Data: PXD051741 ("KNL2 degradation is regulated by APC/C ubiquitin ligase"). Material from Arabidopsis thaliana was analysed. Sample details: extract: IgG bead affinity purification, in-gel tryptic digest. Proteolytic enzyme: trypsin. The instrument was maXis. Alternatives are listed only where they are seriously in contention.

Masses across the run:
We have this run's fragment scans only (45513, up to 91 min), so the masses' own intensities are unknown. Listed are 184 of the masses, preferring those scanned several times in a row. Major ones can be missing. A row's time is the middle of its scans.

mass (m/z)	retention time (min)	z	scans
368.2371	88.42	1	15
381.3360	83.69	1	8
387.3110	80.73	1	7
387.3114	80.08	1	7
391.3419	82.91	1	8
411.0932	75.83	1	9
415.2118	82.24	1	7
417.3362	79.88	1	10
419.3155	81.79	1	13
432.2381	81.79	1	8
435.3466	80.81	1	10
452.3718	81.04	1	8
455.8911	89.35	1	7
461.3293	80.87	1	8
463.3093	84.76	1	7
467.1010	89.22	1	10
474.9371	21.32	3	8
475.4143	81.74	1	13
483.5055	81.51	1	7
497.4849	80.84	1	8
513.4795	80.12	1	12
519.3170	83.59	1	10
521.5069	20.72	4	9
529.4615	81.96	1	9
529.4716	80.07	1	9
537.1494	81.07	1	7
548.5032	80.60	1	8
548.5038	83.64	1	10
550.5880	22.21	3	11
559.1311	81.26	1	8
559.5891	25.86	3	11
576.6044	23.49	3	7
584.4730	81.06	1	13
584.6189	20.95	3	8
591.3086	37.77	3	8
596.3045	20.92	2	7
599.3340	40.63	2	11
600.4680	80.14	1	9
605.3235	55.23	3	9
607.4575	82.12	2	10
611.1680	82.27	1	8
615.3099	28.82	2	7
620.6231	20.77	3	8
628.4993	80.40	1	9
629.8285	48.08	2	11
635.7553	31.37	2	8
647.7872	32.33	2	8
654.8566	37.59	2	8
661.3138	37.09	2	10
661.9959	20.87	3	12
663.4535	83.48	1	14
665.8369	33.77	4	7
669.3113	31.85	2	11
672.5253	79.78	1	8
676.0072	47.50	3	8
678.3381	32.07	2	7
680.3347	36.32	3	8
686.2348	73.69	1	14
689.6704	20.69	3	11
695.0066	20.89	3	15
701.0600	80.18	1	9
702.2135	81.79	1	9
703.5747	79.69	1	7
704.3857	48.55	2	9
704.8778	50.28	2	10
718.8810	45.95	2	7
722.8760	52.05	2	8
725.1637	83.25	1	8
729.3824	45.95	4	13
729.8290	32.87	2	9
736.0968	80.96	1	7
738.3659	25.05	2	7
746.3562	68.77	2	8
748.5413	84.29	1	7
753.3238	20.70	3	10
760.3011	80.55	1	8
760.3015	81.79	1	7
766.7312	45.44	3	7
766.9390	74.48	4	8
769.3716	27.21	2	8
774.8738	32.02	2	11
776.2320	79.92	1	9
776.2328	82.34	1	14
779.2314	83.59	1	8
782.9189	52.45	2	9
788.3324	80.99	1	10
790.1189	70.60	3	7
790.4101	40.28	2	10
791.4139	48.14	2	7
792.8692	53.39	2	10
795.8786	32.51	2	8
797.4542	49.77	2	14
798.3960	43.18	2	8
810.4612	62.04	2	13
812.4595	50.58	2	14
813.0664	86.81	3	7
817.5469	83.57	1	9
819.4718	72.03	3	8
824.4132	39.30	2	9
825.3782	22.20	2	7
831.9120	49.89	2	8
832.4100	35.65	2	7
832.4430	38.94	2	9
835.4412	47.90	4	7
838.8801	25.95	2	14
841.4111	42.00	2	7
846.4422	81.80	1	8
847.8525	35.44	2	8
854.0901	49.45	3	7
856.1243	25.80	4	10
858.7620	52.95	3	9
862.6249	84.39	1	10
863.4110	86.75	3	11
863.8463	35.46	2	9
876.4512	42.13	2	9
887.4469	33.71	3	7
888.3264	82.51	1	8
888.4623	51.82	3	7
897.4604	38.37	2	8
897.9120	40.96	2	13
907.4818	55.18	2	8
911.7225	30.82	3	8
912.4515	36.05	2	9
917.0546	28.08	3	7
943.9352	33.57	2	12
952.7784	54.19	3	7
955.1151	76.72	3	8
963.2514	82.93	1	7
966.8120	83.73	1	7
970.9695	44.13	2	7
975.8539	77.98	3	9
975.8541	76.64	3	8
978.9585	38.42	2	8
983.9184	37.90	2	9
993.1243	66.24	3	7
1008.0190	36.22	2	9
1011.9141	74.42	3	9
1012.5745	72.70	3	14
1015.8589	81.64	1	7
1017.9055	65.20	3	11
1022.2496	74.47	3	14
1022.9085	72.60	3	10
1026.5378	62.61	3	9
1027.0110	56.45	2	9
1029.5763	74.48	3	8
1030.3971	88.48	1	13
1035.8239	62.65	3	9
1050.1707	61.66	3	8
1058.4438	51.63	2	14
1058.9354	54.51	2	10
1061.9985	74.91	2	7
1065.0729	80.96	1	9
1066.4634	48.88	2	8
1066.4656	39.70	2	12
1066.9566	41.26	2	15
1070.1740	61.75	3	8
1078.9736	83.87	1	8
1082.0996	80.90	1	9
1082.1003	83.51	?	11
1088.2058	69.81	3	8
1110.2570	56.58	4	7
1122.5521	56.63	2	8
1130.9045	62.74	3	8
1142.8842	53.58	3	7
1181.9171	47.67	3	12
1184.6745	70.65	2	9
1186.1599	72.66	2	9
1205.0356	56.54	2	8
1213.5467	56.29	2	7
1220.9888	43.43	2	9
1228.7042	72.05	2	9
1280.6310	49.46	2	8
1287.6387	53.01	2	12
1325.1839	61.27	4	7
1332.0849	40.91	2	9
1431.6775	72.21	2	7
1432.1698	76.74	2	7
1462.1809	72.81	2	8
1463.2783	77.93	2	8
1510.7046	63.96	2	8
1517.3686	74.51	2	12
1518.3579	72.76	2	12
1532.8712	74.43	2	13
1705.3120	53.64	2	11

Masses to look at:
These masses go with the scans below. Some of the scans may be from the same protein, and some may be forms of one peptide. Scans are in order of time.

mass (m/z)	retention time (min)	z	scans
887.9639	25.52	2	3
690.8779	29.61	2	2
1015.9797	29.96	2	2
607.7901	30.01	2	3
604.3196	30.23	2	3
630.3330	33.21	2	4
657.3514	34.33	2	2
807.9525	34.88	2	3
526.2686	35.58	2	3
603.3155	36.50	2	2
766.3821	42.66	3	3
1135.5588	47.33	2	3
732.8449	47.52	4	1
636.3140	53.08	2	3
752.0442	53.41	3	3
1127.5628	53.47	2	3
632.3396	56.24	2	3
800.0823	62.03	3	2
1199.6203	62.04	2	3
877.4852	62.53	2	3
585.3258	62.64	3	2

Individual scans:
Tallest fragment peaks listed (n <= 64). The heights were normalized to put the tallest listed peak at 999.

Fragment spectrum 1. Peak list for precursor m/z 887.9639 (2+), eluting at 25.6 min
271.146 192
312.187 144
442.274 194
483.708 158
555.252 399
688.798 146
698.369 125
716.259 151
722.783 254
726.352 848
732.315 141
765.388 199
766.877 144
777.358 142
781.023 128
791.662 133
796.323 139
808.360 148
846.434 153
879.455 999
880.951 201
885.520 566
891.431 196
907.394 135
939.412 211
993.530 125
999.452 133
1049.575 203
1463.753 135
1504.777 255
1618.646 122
Fragment matches:
  1049.575 y10
  1504.777 y15
  271.146 b2
  726.352 b7
  555.252 y5-NH3
  765.388 y7-NH3
  879.455 precursor-NH3^2
Proposed peptide: NRPAASEPVAPLPANDR
Match probability: 60%
Source protein: DEAD-box ATP-dependent RNA helicase 37 (RH37, Q84W89), if the peptide is right

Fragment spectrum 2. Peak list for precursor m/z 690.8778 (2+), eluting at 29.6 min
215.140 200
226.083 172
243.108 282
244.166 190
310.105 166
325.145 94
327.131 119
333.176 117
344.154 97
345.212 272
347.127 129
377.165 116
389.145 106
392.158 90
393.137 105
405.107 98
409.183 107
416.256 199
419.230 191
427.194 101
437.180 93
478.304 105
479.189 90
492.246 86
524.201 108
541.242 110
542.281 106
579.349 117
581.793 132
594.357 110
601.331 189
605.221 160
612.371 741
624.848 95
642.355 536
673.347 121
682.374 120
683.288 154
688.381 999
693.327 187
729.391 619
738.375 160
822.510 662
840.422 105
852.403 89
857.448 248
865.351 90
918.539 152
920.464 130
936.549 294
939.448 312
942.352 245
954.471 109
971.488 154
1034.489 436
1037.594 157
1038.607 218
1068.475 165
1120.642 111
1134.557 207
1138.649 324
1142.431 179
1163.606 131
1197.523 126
Fragment matches:
  244.166 y2
  345.212 y3
  416.256 y4
  612.371 y6
  822.510 y8
  936.549 y9
  1037.594 y10
  1138.649 y11
  243.108 b2
  344.154 b3
  594.357 y6-H2O
  918.539 y9-H2O
  1120.642 y11-H2O
  624.848 y12-H2O^2
  226.083 b2-NH3
  327.131 b3-NH3
  427.194 b4-H2O
  541.242 b5-H2O
  682.374 precursor-NH3^2
  478.304 internal PLPVA
  579.349 internal PLPVAT
Proposed peptide: NQTTNPLPVATPK
Match probability: 99%
Source protein: Uncharacterized protein T31B5_80 (T31B5_80, Q9LYV0)
Probably mixed in: ALEESNYELEGK (2+), giving y3 333.176, y7 852.403, y9 1068.475, y10 1197.523

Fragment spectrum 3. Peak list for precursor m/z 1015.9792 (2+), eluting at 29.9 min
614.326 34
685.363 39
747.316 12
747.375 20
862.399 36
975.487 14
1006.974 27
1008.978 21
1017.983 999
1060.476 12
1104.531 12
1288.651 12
Fragment matches:
  614.326 y6
  685.363 y7
  1006.974 precursor-H2O^2
Proposed peptide: QWSGDSGTTNAAAVAPSSPAR
Match probability: 60%
Source protein: Uncharacterized protein T31B5_80 (T31B5_80, Q9LYV0), if the peptide is right

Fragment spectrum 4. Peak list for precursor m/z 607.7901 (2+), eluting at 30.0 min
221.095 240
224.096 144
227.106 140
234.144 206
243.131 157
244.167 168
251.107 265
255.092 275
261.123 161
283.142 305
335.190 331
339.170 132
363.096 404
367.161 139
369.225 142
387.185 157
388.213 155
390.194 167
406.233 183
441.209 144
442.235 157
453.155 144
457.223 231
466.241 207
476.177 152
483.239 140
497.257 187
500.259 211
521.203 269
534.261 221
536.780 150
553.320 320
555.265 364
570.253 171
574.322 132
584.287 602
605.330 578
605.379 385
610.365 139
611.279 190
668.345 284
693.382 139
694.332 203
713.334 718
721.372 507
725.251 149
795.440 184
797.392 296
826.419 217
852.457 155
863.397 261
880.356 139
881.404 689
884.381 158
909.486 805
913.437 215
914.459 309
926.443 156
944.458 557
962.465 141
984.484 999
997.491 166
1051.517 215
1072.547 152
Fragment matches:
  234.144 y2
  335.190 y3
  406.233 y4
  721.372 y7
  881.404 y8
  441.209 y8^2
  1051.517 y10
  221.095 b2
  388.213 y4-H2O
  863.397 y8-H2O
Proposed peptide: YGIC[+57.0215]SDIATSK
Match probability: 99%
Source protein: Uncharacterized protein T31B5_80 (T31B5_80, Q9LYV0)

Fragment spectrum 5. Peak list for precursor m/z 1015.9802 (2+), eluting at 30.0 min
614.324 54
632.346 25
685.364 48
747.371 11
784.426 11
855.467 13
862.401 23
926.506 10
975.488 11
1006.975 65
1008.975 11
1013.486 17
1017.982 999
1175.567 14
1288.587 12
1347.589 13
Fragment matches:
  614.324 y6
  685.364 y7
  784.426 y8
  855.467 y9
  926.506 y10
  1006.975 precursor-H2O^2
Proposed peptide: QWSGDSGTTNAAAVAPSSPAR
Match probability: 90%
Source protein: Uncharacterized protein T31B5_80 (T31B5_80, Q9LYV0)

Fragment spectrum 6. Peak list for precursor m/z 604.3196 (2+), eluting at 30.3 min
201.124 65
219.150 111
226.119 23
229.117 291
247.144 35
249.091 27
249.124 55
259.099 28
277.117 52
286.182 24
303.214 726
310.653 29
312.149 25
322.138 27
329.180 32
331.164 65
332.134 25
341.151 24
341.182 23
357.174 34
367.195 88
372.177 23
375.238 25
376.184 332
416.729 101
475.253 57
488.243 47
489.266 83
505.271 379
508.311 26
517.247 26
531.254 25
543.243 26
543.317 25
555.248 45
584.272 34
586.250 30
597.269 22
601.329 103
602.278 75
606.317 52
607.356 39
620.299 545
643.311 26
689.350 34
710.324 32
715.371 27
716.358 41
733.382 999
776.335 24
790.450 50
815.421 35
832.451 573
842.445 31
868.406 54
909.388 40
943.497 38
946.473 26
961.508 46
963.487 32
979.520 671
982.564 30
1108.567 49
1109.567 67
Fragment matches:
  303.214 y2
  505.271 y4
  620.299 y5
  310.653 y5^2
  733.382 y6
  367.195 y6^2
  832.451 y7
  416.729 y7^2
  979.520 y8
  1108.567 y9
  229.117 b2
  376.184 b3
  475.253 b4
  488.243 y4-NH3
  715.371 y6-H2O
  716.358 y6-NH3
  815.421 y7-NH3
  961.508 y8-H2O
  201.124 a2
  219.150 internal FV-CO
  247.144 internal FV
  249.124 internal EF-CO
  277.117 internal EF
  489.266 internal EFVL
  1109.567 y9 13C
Proposed peptide: VEFVLDSDKR
Match probability: 99%
Source protein: DEAD-box ATP-dependent RNA helicase 37 (RH37, Q84W89)

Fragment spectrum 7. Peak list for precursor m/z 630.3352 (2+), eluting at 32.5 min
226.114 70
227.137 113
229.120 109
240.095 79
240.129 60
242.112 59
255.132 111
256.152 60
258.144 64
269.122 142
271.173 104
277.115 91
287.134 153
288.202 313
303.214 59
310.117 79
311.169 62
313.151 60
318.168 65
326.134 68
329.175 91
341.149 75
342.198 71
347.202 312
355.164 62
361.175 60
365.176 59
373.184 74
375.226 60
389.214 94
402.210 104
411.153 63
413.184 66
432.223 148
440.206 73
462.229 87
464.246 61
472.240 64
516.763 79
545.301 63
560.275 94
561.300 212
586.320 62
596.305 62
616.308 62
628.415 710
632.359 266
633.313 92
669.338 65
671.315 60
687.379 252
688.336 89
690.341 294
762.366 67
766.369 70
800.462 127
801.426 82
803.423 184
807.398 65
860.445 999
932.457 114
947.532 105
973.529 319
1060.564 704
Fragment matches:
  347.202 y3
  462.229 y4
  561.300 y5
  690.341 y6
  803.423 y7
  860.445 y8
  973.529 y9
  1060.564 y10
  287.134 b3
  269.122 b3-H2O
  258.144 internal SLG
Proposed peptide: AQSLGIEVDTAR
Match probability: 99%
Source protein: Uncharacterized protein T31B5_80 (T31B5_80, Q9LYV0)
Probably mixed in: SPQFLGLQNQK (2+), giving b3 313.151, y3 389.214, y6 687.379, y7 800.462, y8 947.532

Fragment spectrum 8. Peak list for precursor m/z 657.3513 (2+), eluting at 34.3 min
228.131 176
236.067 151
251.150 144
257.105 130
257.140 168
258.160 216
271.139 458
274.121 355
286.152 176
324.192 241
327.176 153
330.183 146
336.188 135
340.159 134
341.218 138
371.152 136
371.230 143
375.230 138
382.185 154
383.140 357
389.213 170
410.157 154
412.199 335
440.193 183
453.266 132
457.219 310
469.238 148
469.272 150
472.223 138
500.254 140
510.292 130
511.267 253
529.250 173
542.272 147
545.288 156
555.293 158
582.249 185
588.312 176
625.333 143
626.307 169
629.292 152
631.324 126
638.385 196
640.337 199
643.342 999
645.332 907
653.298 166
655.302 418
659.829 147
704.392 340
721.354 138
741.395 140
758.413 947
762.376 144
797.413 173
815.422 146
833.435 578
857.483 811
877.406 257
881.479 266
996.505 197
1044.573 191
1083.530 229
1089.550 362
Fragment matches:
  389.213 y4
  588.312 y6
  645.332 y7
  758.413 y8
  857.483 y9
  271.139 b3
  457.219 b4
  500.254 y5-NH3
  741.395 y8-NH3
  440.193 b4-NH3
  341.218 internal VIGA
Proposed peptide: GNVWVIGAQNAGK
Match probability: 99%
Source protein: hypothetical protein (AT9943_LOCUS13853, A0A7G2EXE4)
Probably mixed in: LNSYESLELSR (2+), giving y6 704.392, y7 833.435, y8 996.505, y9 1083.530

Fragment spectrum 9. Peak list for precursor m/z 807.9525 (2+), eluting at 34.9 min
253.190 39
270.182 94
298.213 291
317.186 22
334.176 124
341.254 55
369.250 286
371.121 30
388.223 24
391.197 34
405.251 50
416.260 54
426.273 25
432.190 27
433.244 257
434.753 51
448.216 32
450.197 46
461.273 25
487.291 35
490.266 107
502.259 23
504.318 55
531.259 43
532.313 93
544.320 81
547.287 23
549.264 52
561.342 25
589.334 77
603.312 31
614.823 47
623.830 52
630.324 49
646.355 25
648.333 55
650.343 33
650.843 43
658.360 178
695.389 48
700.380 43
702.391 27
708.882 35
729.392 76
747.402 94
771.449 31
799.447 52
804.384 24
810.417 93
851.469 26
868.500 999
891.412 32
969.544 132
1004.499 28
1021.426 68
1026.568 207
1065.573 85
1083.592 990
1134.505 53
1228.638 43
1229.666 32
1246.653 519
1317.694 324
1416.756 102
Fragment matches:
  416.260 y3
  544.320 y4
  658.360 y5
  771.449 y6
  868.500 y7
  434.753 y7^2
  969.544 y8
  1026.568 y9
  1083.592 y10
  1246.653 y11
  623.830 y11^2
  1317.694 y12
  1416.756 y13
  708.882 y13^2
  298.213 b3
  369.250 b4
  532.313 b5
  589.334 b6
  646.355 b7
  747.402 b8
  851.469 y7-NH3
  1065.573 y10-H2O
  1228.638 y11-H2O
  614.823 y11-H2O^2
  650.343 y12-H2O^2
  729.392 b8-H2O
  341.254 a4
  504.318 a5
  561.342 a6
  270.182 internal VVA
  334.176 internal VAY
  391.197 internal VAYG
  433.244 internal VVAY
  650.843 y12-H2O^2 13C
Proposed peptide: VVVAYGGTPINQQLR
Match probability: 99%
Source protein: DEAD-box ATP-dependent RNA helicase 37 (RH37, Q84W89)

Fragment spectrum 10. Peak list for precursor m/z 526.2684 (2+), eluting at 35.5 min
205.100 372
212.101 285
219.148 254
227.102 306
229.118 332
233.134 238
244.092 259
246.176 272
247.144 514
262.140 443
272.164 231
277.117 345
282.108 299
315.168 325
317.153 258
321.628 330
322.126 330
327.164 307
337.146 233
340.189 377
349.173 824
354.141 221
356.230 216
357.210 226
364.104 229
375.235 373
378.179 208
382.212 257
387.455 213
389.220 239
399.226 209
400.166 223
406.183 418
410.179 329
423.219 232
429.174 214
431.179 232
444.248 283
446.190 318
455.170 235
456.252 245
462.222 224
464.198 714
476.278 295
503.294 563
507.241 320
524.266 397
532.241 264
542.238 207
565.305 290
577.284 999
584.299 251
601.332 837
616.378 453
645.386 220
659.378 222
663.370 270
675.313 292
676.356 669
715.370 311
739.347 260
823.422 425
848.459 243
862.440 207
Compared with scan 6, this peptide measures about 156.10 Da lighter. Shared peaks include scan 6's b2. Moved by the same mass: scan 6's y4 to 349.173 (y3 here), y5 to 464.198 (y4 here), y6 to 577.284 (y5 here), y7 to 676.356 (y6 here), y8 to 823.422 (y7 here).
Fragment matches:
  262.140 y2
  349.173 y3
  464.198 y4
  577.284 y5
  676.356 y6
  823.422 y7
  229.118 b2
  446.190 y4-H2O
  431.179 internal LDSD
Proposed peptide: VEFVLDSDK
Match probability: 99%
Source protein: DEAD-box ATP-dependent RNA helicase 37 (RH37, Q84W89)

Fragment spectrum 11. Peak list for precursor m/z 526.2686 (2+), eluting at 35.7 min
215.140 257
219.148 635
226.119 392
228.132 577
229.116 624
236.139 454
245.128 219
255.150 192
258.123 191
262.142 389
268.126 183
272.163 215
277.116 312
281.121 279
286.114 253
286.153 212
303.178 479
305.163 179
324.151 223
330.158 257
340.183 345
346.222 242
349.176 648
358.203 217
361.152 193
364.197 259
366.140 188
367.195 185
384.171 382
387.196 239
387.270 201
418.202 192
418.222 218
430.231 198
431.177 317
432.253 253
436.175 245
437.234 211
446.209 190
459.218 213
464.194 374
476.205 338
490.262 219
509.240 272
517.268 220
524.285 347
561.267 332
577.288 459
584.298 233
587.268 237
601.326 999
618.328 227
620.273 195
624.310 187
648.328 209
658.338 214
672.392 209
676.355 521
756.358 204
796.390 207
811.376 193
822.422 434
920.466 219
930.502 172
Same precursor as scan 10 and at about the same time. Shared peaks include that scan's b2, y2, y3, y4, y5 and y6.
Fragment matches:
  262.142 y2
  349.176 y3
  464.194 y4
  577.288 y5
  676.355 y6
  229.116 b2
  658.338 y6-H2O
  517.268 precursor-H2O^2
Proposed peptide: VEFVLDSDK
Match probability: 99%
Source protein: DEAD-box ATP-dependent RNA helicase 37 (RH37, Q84W89)

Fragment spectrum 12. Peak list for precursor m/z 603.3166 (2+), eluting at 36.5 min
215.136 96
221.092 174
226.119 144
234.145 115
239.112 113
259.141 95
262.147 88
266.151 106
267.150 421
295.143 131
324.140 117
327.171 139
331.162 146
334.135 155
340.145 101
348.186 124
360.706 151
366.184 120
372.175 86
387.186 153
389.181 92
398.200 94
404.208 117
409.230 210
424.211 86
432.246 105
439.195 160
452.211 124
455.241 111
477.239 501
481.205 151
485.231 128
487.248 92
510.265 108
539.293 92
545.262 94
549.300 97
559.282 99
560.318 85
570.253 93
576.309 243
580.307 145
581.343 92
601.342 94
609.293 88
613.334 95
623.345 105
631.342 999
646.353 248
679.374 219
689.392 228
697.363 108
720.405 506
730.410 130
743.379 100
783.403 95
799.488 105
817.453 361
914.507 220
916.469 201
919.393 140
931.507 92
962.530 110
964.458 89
Fragment matches:
  510.265 y4
  623.345 y5
  720.405 y6
  360.706 y6^2
  817.453 y7
  409.230 y7^2
  914.507 y8
  221.092 b2
  389.181 b4
  783.403 b8
  259.141 y2-NH3
  226.119 internal GAP
  266.151 internal APP
Proposed peptide: YGAPPPLSFTR
Match probability: 99%
Source protein: Uncharacterized protein T31B5_80 (T31B5_80, Q9LYV0)

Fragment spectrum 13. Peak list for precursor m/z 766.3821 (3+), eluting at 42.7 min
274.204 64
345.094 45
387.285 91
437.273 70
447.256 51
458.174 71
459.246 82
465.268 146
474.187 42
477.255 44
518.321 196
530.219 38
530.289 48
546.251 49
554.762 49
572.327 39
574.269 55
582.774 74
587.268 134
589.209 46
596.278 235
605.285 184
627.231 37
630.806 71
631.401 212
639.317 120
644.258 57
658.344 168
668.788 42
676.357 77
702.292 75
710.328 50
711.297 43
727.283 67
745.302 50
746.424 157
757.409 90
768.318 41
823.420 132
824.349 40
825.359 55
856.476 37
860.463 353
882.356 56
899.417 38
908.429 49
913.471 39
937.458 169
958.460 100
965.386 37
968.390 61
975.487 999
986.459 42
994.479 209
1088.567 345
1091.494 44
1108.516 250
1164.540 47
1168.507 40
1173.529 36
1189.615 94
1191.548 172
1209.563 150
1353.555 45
Fragment matches: -
Proposed peptide: unidentified

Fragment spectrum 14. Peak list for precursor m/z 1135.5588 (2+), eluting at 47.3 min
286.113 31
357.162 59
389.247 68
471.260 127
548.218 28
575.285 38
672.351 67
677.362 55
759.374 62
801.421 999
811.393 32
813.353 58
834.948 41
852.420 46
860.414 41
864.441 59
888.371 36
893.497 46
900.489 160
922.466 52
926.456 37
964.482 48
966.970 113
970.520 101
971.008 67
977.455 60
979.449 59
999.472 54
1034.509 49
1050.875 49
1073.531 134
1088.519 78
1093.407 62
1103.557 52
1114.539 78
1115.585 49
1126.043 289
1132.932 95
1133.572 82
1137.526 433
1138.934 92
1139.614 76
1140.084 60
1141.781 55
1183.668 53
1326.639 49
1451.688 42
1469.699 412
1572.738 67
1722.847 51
Fragment matches:
  389.247 y3
  801.421 y6
  900.489 y7
  999.472 b9
  1469.699 b13
  864.441 b8-CH4SO
  1451.688 b13-H2O
  1103.557 precursor-CH4SO^2
Proposed peptide: PLAELM[+15.9949]QEANQEVPEWLTR
Match probability: 35%
Source protein: DEAD-box ATP-dependent RNA helicase 37 (RH37, Q84W89), if the peptide is right

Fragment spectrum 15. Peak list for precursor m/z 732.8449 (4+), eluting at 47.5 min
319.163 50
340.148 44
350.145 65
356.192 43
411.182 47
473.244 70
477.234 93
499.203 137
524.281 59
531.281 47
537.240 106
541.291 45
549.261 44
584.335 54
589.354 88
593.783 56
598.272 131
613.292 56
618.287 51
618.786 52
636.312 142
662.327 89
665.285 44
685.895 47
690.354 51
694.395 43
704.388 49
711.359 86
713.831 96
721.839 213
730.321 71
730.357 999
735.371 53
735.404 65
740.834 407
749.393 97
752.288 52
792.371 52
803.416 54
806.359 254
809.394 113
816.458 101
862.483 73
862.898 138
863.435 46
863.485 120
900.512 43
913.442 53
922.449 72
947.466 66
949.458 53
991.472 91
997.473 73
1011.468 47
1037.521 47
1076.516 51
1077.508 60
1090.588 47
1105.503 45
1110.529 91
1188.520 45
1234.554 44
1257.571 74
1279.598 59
Fragment matches:
  589.354 y5
  704.388 y6
  947.466 y8
  1076.516 y9
  740.834 b13^2
  806.359 b14^2
  862.898 b15^2
  618.287 b16^3
  593.783 y10-H2O^2
  1105.503 b10-H2O
  1234.554 b11-H2O
  473.244 internal LDML
Proposed peptide: DQHEASALRDELDMLQEENDSILEK
Match probability: 90%
Source protein: Uncharacterized protein T31B5_80 (T31B5_80, Q9LYV0)

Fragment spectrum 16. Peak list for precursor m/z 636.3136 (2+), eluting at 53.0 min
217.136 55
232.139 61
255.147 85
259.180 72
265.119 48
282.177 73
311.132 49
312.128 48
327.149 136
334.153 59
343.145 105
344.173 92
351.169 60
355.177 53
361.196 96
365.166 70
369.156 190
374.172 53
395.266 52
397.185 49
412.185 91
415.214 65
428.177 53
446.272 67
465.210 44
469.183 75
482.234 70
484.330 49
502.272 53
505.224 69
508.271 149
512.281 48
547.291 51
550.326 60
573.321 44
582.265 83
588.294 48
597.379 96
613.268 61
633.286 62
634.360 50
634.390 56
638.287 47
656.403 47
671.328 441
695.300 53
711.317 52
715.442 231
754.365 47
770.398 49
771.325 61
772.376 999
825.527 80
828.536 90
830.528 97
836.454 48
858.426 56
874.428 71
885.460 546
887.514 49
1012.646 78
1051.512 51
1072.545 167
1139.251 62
Fragment matches:
  361.196 y2
  508.271 y3
  671.328 y4
  772.376 y5
  885.460 y6
  344.173 y2-NH3
  754.365 y5-H2O
  369.156 b3-H2O
  482.234 b4-H2O
  265.119 internal TY
  334.153 internal FW
  412.185 internal TYF
Proposed peptide: EAWLTYFWR
Match probability: 99%
Source protein: Uncharacterized protein T31B5_80 (T31B5_80, Q9LYV0)

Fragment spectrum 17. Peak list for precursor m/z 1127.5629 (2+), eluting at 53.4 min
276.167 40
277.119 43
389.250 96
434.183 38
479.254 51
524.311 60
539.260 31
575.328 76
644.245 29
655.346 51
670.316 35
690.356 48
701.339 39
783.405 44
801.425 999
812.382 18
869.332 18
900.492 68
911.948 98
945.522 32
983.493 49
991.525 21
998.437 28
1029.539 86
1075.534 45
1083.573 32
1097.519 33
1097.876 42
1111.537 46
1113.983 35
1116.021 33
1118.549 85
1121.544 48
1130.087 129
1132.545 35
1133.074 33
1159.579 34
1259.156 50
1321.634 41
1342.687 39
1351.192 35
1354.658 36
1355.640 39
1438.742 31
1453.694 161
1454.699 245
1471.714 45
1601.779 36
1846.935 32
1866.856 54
Fragment matches:
  276.167 y2
  389.250 y3
  575.328 y4
  801.425 y6
  900.492 y7
  1029.539 y8
  1342.687 y11
  1471.714 y12
  524.311 b5
  655.346 b6
  783.405 b7
  983.493 b9
  1097.519 b10
  1453.694 b13
  1454.699 y12-NH3
  1118.549 precursor-H2O^2
Proposed peptide: PLAELMQEANQEVPEWLTR
Match probability: 99%
Source protein: DEAD-box ATP-dependent RNA helicase 37 (RH37, Q84W89)

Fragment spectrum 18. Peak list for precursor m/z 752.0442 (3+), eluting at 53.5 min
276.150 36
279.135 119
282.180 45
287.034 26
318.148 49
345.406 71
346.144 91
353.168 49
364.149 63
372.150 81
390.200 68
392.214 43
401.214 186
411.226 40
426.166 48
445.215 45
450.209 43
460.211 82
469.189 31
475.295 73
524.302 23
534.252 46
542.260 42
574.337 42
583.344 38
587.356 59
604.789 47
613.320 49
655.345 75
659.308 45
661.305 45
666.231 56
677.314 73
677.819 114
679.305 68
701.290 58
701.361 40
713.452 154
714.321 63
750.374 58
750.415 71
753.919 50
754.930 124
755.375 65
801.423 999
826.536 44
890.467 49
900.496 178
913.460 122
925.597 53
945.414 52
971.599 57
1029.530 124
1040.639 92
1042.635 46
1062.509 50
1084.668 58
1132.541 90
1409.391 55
Same neutral mass as scan 17, at another charge and at about the same time. The peaks in common include that scan's b5, b6, y6, y7 and y8.
Fragment matches:
  801.423 y6
  401.214 y6^2
  900.496 y7
  1029.530 y8
  282.180 b3
  411.226 b4
  524.302 b5
  655.345 b6
  392.214 y6-H2O^2
  372.150 internal NQE
Proposed peptide: PLAELMQEANQEVPEWLTR
Match probability: 90%
Source protein: DEAD-box ATP-dependent RNA helicase 37 (RH37, Q84W89)

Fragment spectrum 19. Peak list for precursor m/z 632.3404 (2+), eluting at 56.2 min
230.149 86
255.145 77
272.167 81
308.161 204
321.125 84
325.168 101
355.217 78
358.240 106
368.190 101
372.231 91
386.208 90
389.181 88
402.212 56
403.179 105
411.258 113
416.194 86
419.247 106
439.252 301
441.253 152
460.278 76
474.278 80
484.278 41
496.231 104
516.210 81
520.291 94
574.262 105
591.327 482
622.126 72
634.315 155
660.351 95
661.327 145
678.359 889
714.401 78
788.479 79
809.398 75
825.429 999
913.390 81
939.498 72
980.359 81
Fragment matches:
  419.247 y3
  520.291 y4
  591.327 y5
  678.359 y6
  825.429 y7
  439.252 b4
  255.145 y2-NH3
  402.212 y3-NH3
  660.351 y6-H2O
  661.327 y6-NH3
  308.161 b3-H2O
Proposed peptide: [-17.0265]-QTLLFSATFPR
Match probability: 99%
Source protein: DEAD-box ATP-dependent RNA helicase 37 (RH37, Q84W89)

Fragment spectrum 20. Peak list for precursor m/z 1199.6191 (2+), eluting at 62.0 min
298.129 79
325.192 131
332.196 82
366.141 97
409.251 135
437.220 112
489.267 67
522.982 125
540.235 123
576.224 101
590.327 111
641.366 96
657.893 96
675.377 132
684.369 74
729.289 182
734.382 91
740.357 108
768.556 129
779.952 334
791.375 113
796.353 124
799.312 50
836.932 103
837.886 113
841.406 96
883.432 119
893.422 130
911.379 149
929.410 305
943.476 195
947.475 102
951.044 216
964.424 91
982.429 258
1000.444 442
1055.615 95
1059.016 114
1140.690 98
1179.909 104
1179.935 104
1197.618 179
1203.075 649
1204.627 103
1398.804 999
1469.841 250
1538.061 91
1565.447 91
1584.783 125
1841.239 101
Fragment matches:
  332.196 y3
  1398.804 y13
  1469.841 y14
  729.289 b5
  929.410 b7
  1000.444 b8
  982.429 b8-H2O
Proposed peptide: YEYWSSLAPLPFEIVLSAGQK
Match probability: 60%
Source protein: Uncharacterized protein T31B5_80 (T31B5_80, Q9LYV0), if the peptide is right

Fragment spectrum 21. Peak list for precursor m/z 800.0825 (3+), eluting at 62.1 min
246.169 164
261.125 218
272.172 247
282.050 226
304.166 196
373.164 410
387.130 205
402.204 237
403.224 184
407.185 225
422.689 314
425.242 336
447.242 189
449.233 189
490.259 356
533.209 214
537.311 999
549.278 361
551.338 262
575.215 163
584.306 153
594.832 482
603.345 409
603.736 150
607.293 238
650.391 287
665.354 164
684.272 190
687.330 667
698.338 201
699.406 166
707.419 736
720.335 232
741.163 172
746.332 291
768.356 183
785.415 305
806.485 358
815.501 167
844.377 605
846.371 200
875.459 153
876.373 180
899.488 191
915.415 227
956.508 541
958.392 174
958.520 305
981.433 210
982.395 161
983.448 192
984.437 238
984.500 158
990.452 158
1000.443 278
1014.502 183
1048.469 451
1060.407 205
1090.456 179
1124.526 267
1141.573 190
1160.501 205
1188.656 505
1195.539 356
Fragment matches:
  403.224 y4
  490.259 y5
  603.345 y6
  815.501 y8
  1188.656 y11
  594.832 y11^2
  1000.443 b8
  537.311 y10-H2O^2
Proposed peptide: YEYWSSLAPLPFEIVLSAGQK
Match probability: 90%
Source protein: Uncharacterized protein T31B5_80 (T31B5_80, Q9LYV0)

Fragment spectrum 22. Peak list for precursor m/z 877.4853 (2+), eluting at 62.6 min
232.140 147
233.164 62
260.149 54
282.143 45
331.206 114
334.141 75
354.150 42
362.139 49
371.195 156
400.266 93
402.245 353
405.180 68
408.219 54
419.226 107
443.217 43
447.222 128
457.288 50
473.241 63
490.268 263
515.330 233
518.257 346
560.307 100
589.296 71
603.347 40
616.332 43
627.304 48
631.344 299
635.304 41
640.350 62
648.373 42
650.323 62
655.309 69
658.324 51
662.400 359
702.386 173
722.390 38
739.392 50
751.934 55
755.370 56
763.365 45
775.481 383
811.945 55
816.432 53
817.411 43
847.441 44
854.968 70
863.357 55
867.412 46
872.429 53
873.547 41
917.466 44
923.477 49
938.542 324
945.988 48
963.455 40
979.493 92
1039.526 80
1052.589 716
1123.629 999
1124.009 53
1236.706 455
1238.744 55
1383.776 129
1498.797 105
Fragment matches:
  232.140 y2
  331.206 y3
  402.245 y4
  515.330 y5
  662.400 y6
  775.481 y7
  938.542 y8
  1052.589 y9
  1123.629 y10
  1236.706 y11
  1383.776 y12
  1498.797 y13
  371.195 b4
  518.257 b5
  631.344 b6
  702.386 b7
  816.432 b8
  979.493 b9
  811.945 y15-H2O^2
  490.268 a5
  603.347 a6
  334.141 internal ADF
  405.180 internal AADF
  447.222 internal ADFL
Proposed peptide: LAADFLANYIFLAVGR
Match probability: 99%
Source protein: DEAD-box ATP-dependent RNA helicase 37 (RH37, Q84W89)

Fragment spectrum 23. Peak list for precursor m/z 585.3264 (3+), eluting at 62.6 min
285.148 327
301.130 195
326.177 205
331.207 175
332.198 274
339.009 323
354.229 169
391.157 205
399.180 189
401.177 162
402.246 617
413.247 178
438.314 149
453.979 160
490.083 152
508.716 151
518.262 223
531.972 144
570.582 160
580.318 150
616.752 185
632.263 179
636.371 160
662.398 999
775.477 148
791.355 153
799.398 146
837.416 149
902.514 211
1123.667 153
Same neutral mass as scan 22, in a different charge state and at about the same time. The peaks in common include scan 22's b5, y3, y4, y6 and y7.
Fragment matches:
  331.207 y3
  402.246 y4
  662.398 y6
  775.477 y7
  518.262 b5
  799.398 b8-NH3
  332.198 internal FLA
Proposed peptide: LAADFLANYIFLAVGR
Match probability: 90%
Source protein: DEAD-box ATP-dependent RNA helicase 37 (RH37, Q84W89)

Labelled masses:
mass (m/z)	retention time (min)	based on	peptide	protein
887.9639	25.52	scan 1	NRPAASEPVAPLPANDR (uncertain)	RH37, if the peptide is right
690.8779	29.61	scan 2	NQTTNPLPVATPK	Uncharacterized protein T31B5_80 (Q9LYV0)
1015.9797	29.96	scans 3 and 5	QWSGDSGTTNAAAVAPSSPAR	Uncharacterized protein T31B5_80 (Q9LYV0)
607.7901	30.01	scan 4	YGIC[+57.0215]SDIATSK	Uncharacterized protein T31B5_80 (Q9LYV0)
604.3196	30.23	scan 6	VEFVLDSDKR	RH37
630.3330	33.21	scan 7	AQSLGIEVDTAR	Uncharacterized protein T31B5_80 (Q9LYV0)
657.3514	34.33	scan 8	GNVWVIGAQNAGK	hypothetical protein (A0A7G2EXE4)
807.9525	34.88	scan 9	VVVAYGGTPINQQLR	RH37
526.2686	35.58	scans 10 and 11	VEFVLDSDK	RH37
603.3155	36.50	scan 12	YGAPPPLSFTR	Uncharacterized protein T31B5_80 (Q9LYV0)
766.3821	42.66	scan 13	unknown	-
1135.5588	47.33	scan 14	PLAELM[+15.9949]QEANQEVPEWLTR (only a guess)	RH37, if the peptide is right
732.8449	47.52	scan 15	DQHEASALRDELDMLQEENDSILEK	Uncharacterized protein T31B5_80 (Q9LYV0)
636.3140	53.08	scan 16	EAWLTYFWR	Uncharacterized protein T31B5_80 (Q9LYV0)
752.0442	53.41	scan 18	PLAELMQEANQEVPEWLTR	RH37
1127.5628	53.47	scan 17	PLAELMQEANQEVPEWLTR	RH37
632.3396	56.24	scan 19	[-17.0265]-QTLLFSATFPR	RH37
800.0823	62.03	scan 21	YEYWSSLAPLPFEIVLSAGQK	Uncharacterized protein T31B5_80 (Q9LYV0)
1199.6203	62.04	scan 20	YEYWSSLAPLPFEIVLSAGQK (uncertain)	Uncharacterized protein T31B5_80 (Q9LYV0), if the peptide is right
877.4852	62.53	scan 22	LAADFLANYIFLAVGR	RH37
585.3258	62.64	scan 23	LAADFLANYIFLAVGR	RH37

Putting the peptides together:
- Scans 2, 4, 5, 7, 12, 15, 16 and 21: 8 peptides of Uncharacterized protein T31B5_80 (T31B5_80, Q9LYV0). These scans cover residues 14-34, 94-104, 155-167, 186-210, 339-370, 509-517 and 519-530 of its 576 residues. Scans 3 and 20 may belong here too.
- Scans 6, 9, 10, 11, 17, 18, 19, 22 and 23: 6 peptides of DEAD-box ATP-dependent RNA helicase 37 (RH37, Q84W89). These scans cover residues 268-282, 348-358, 363-378, 390-399 and 532-550 of its 633 residues. Scans 1 and 14 may belong here too.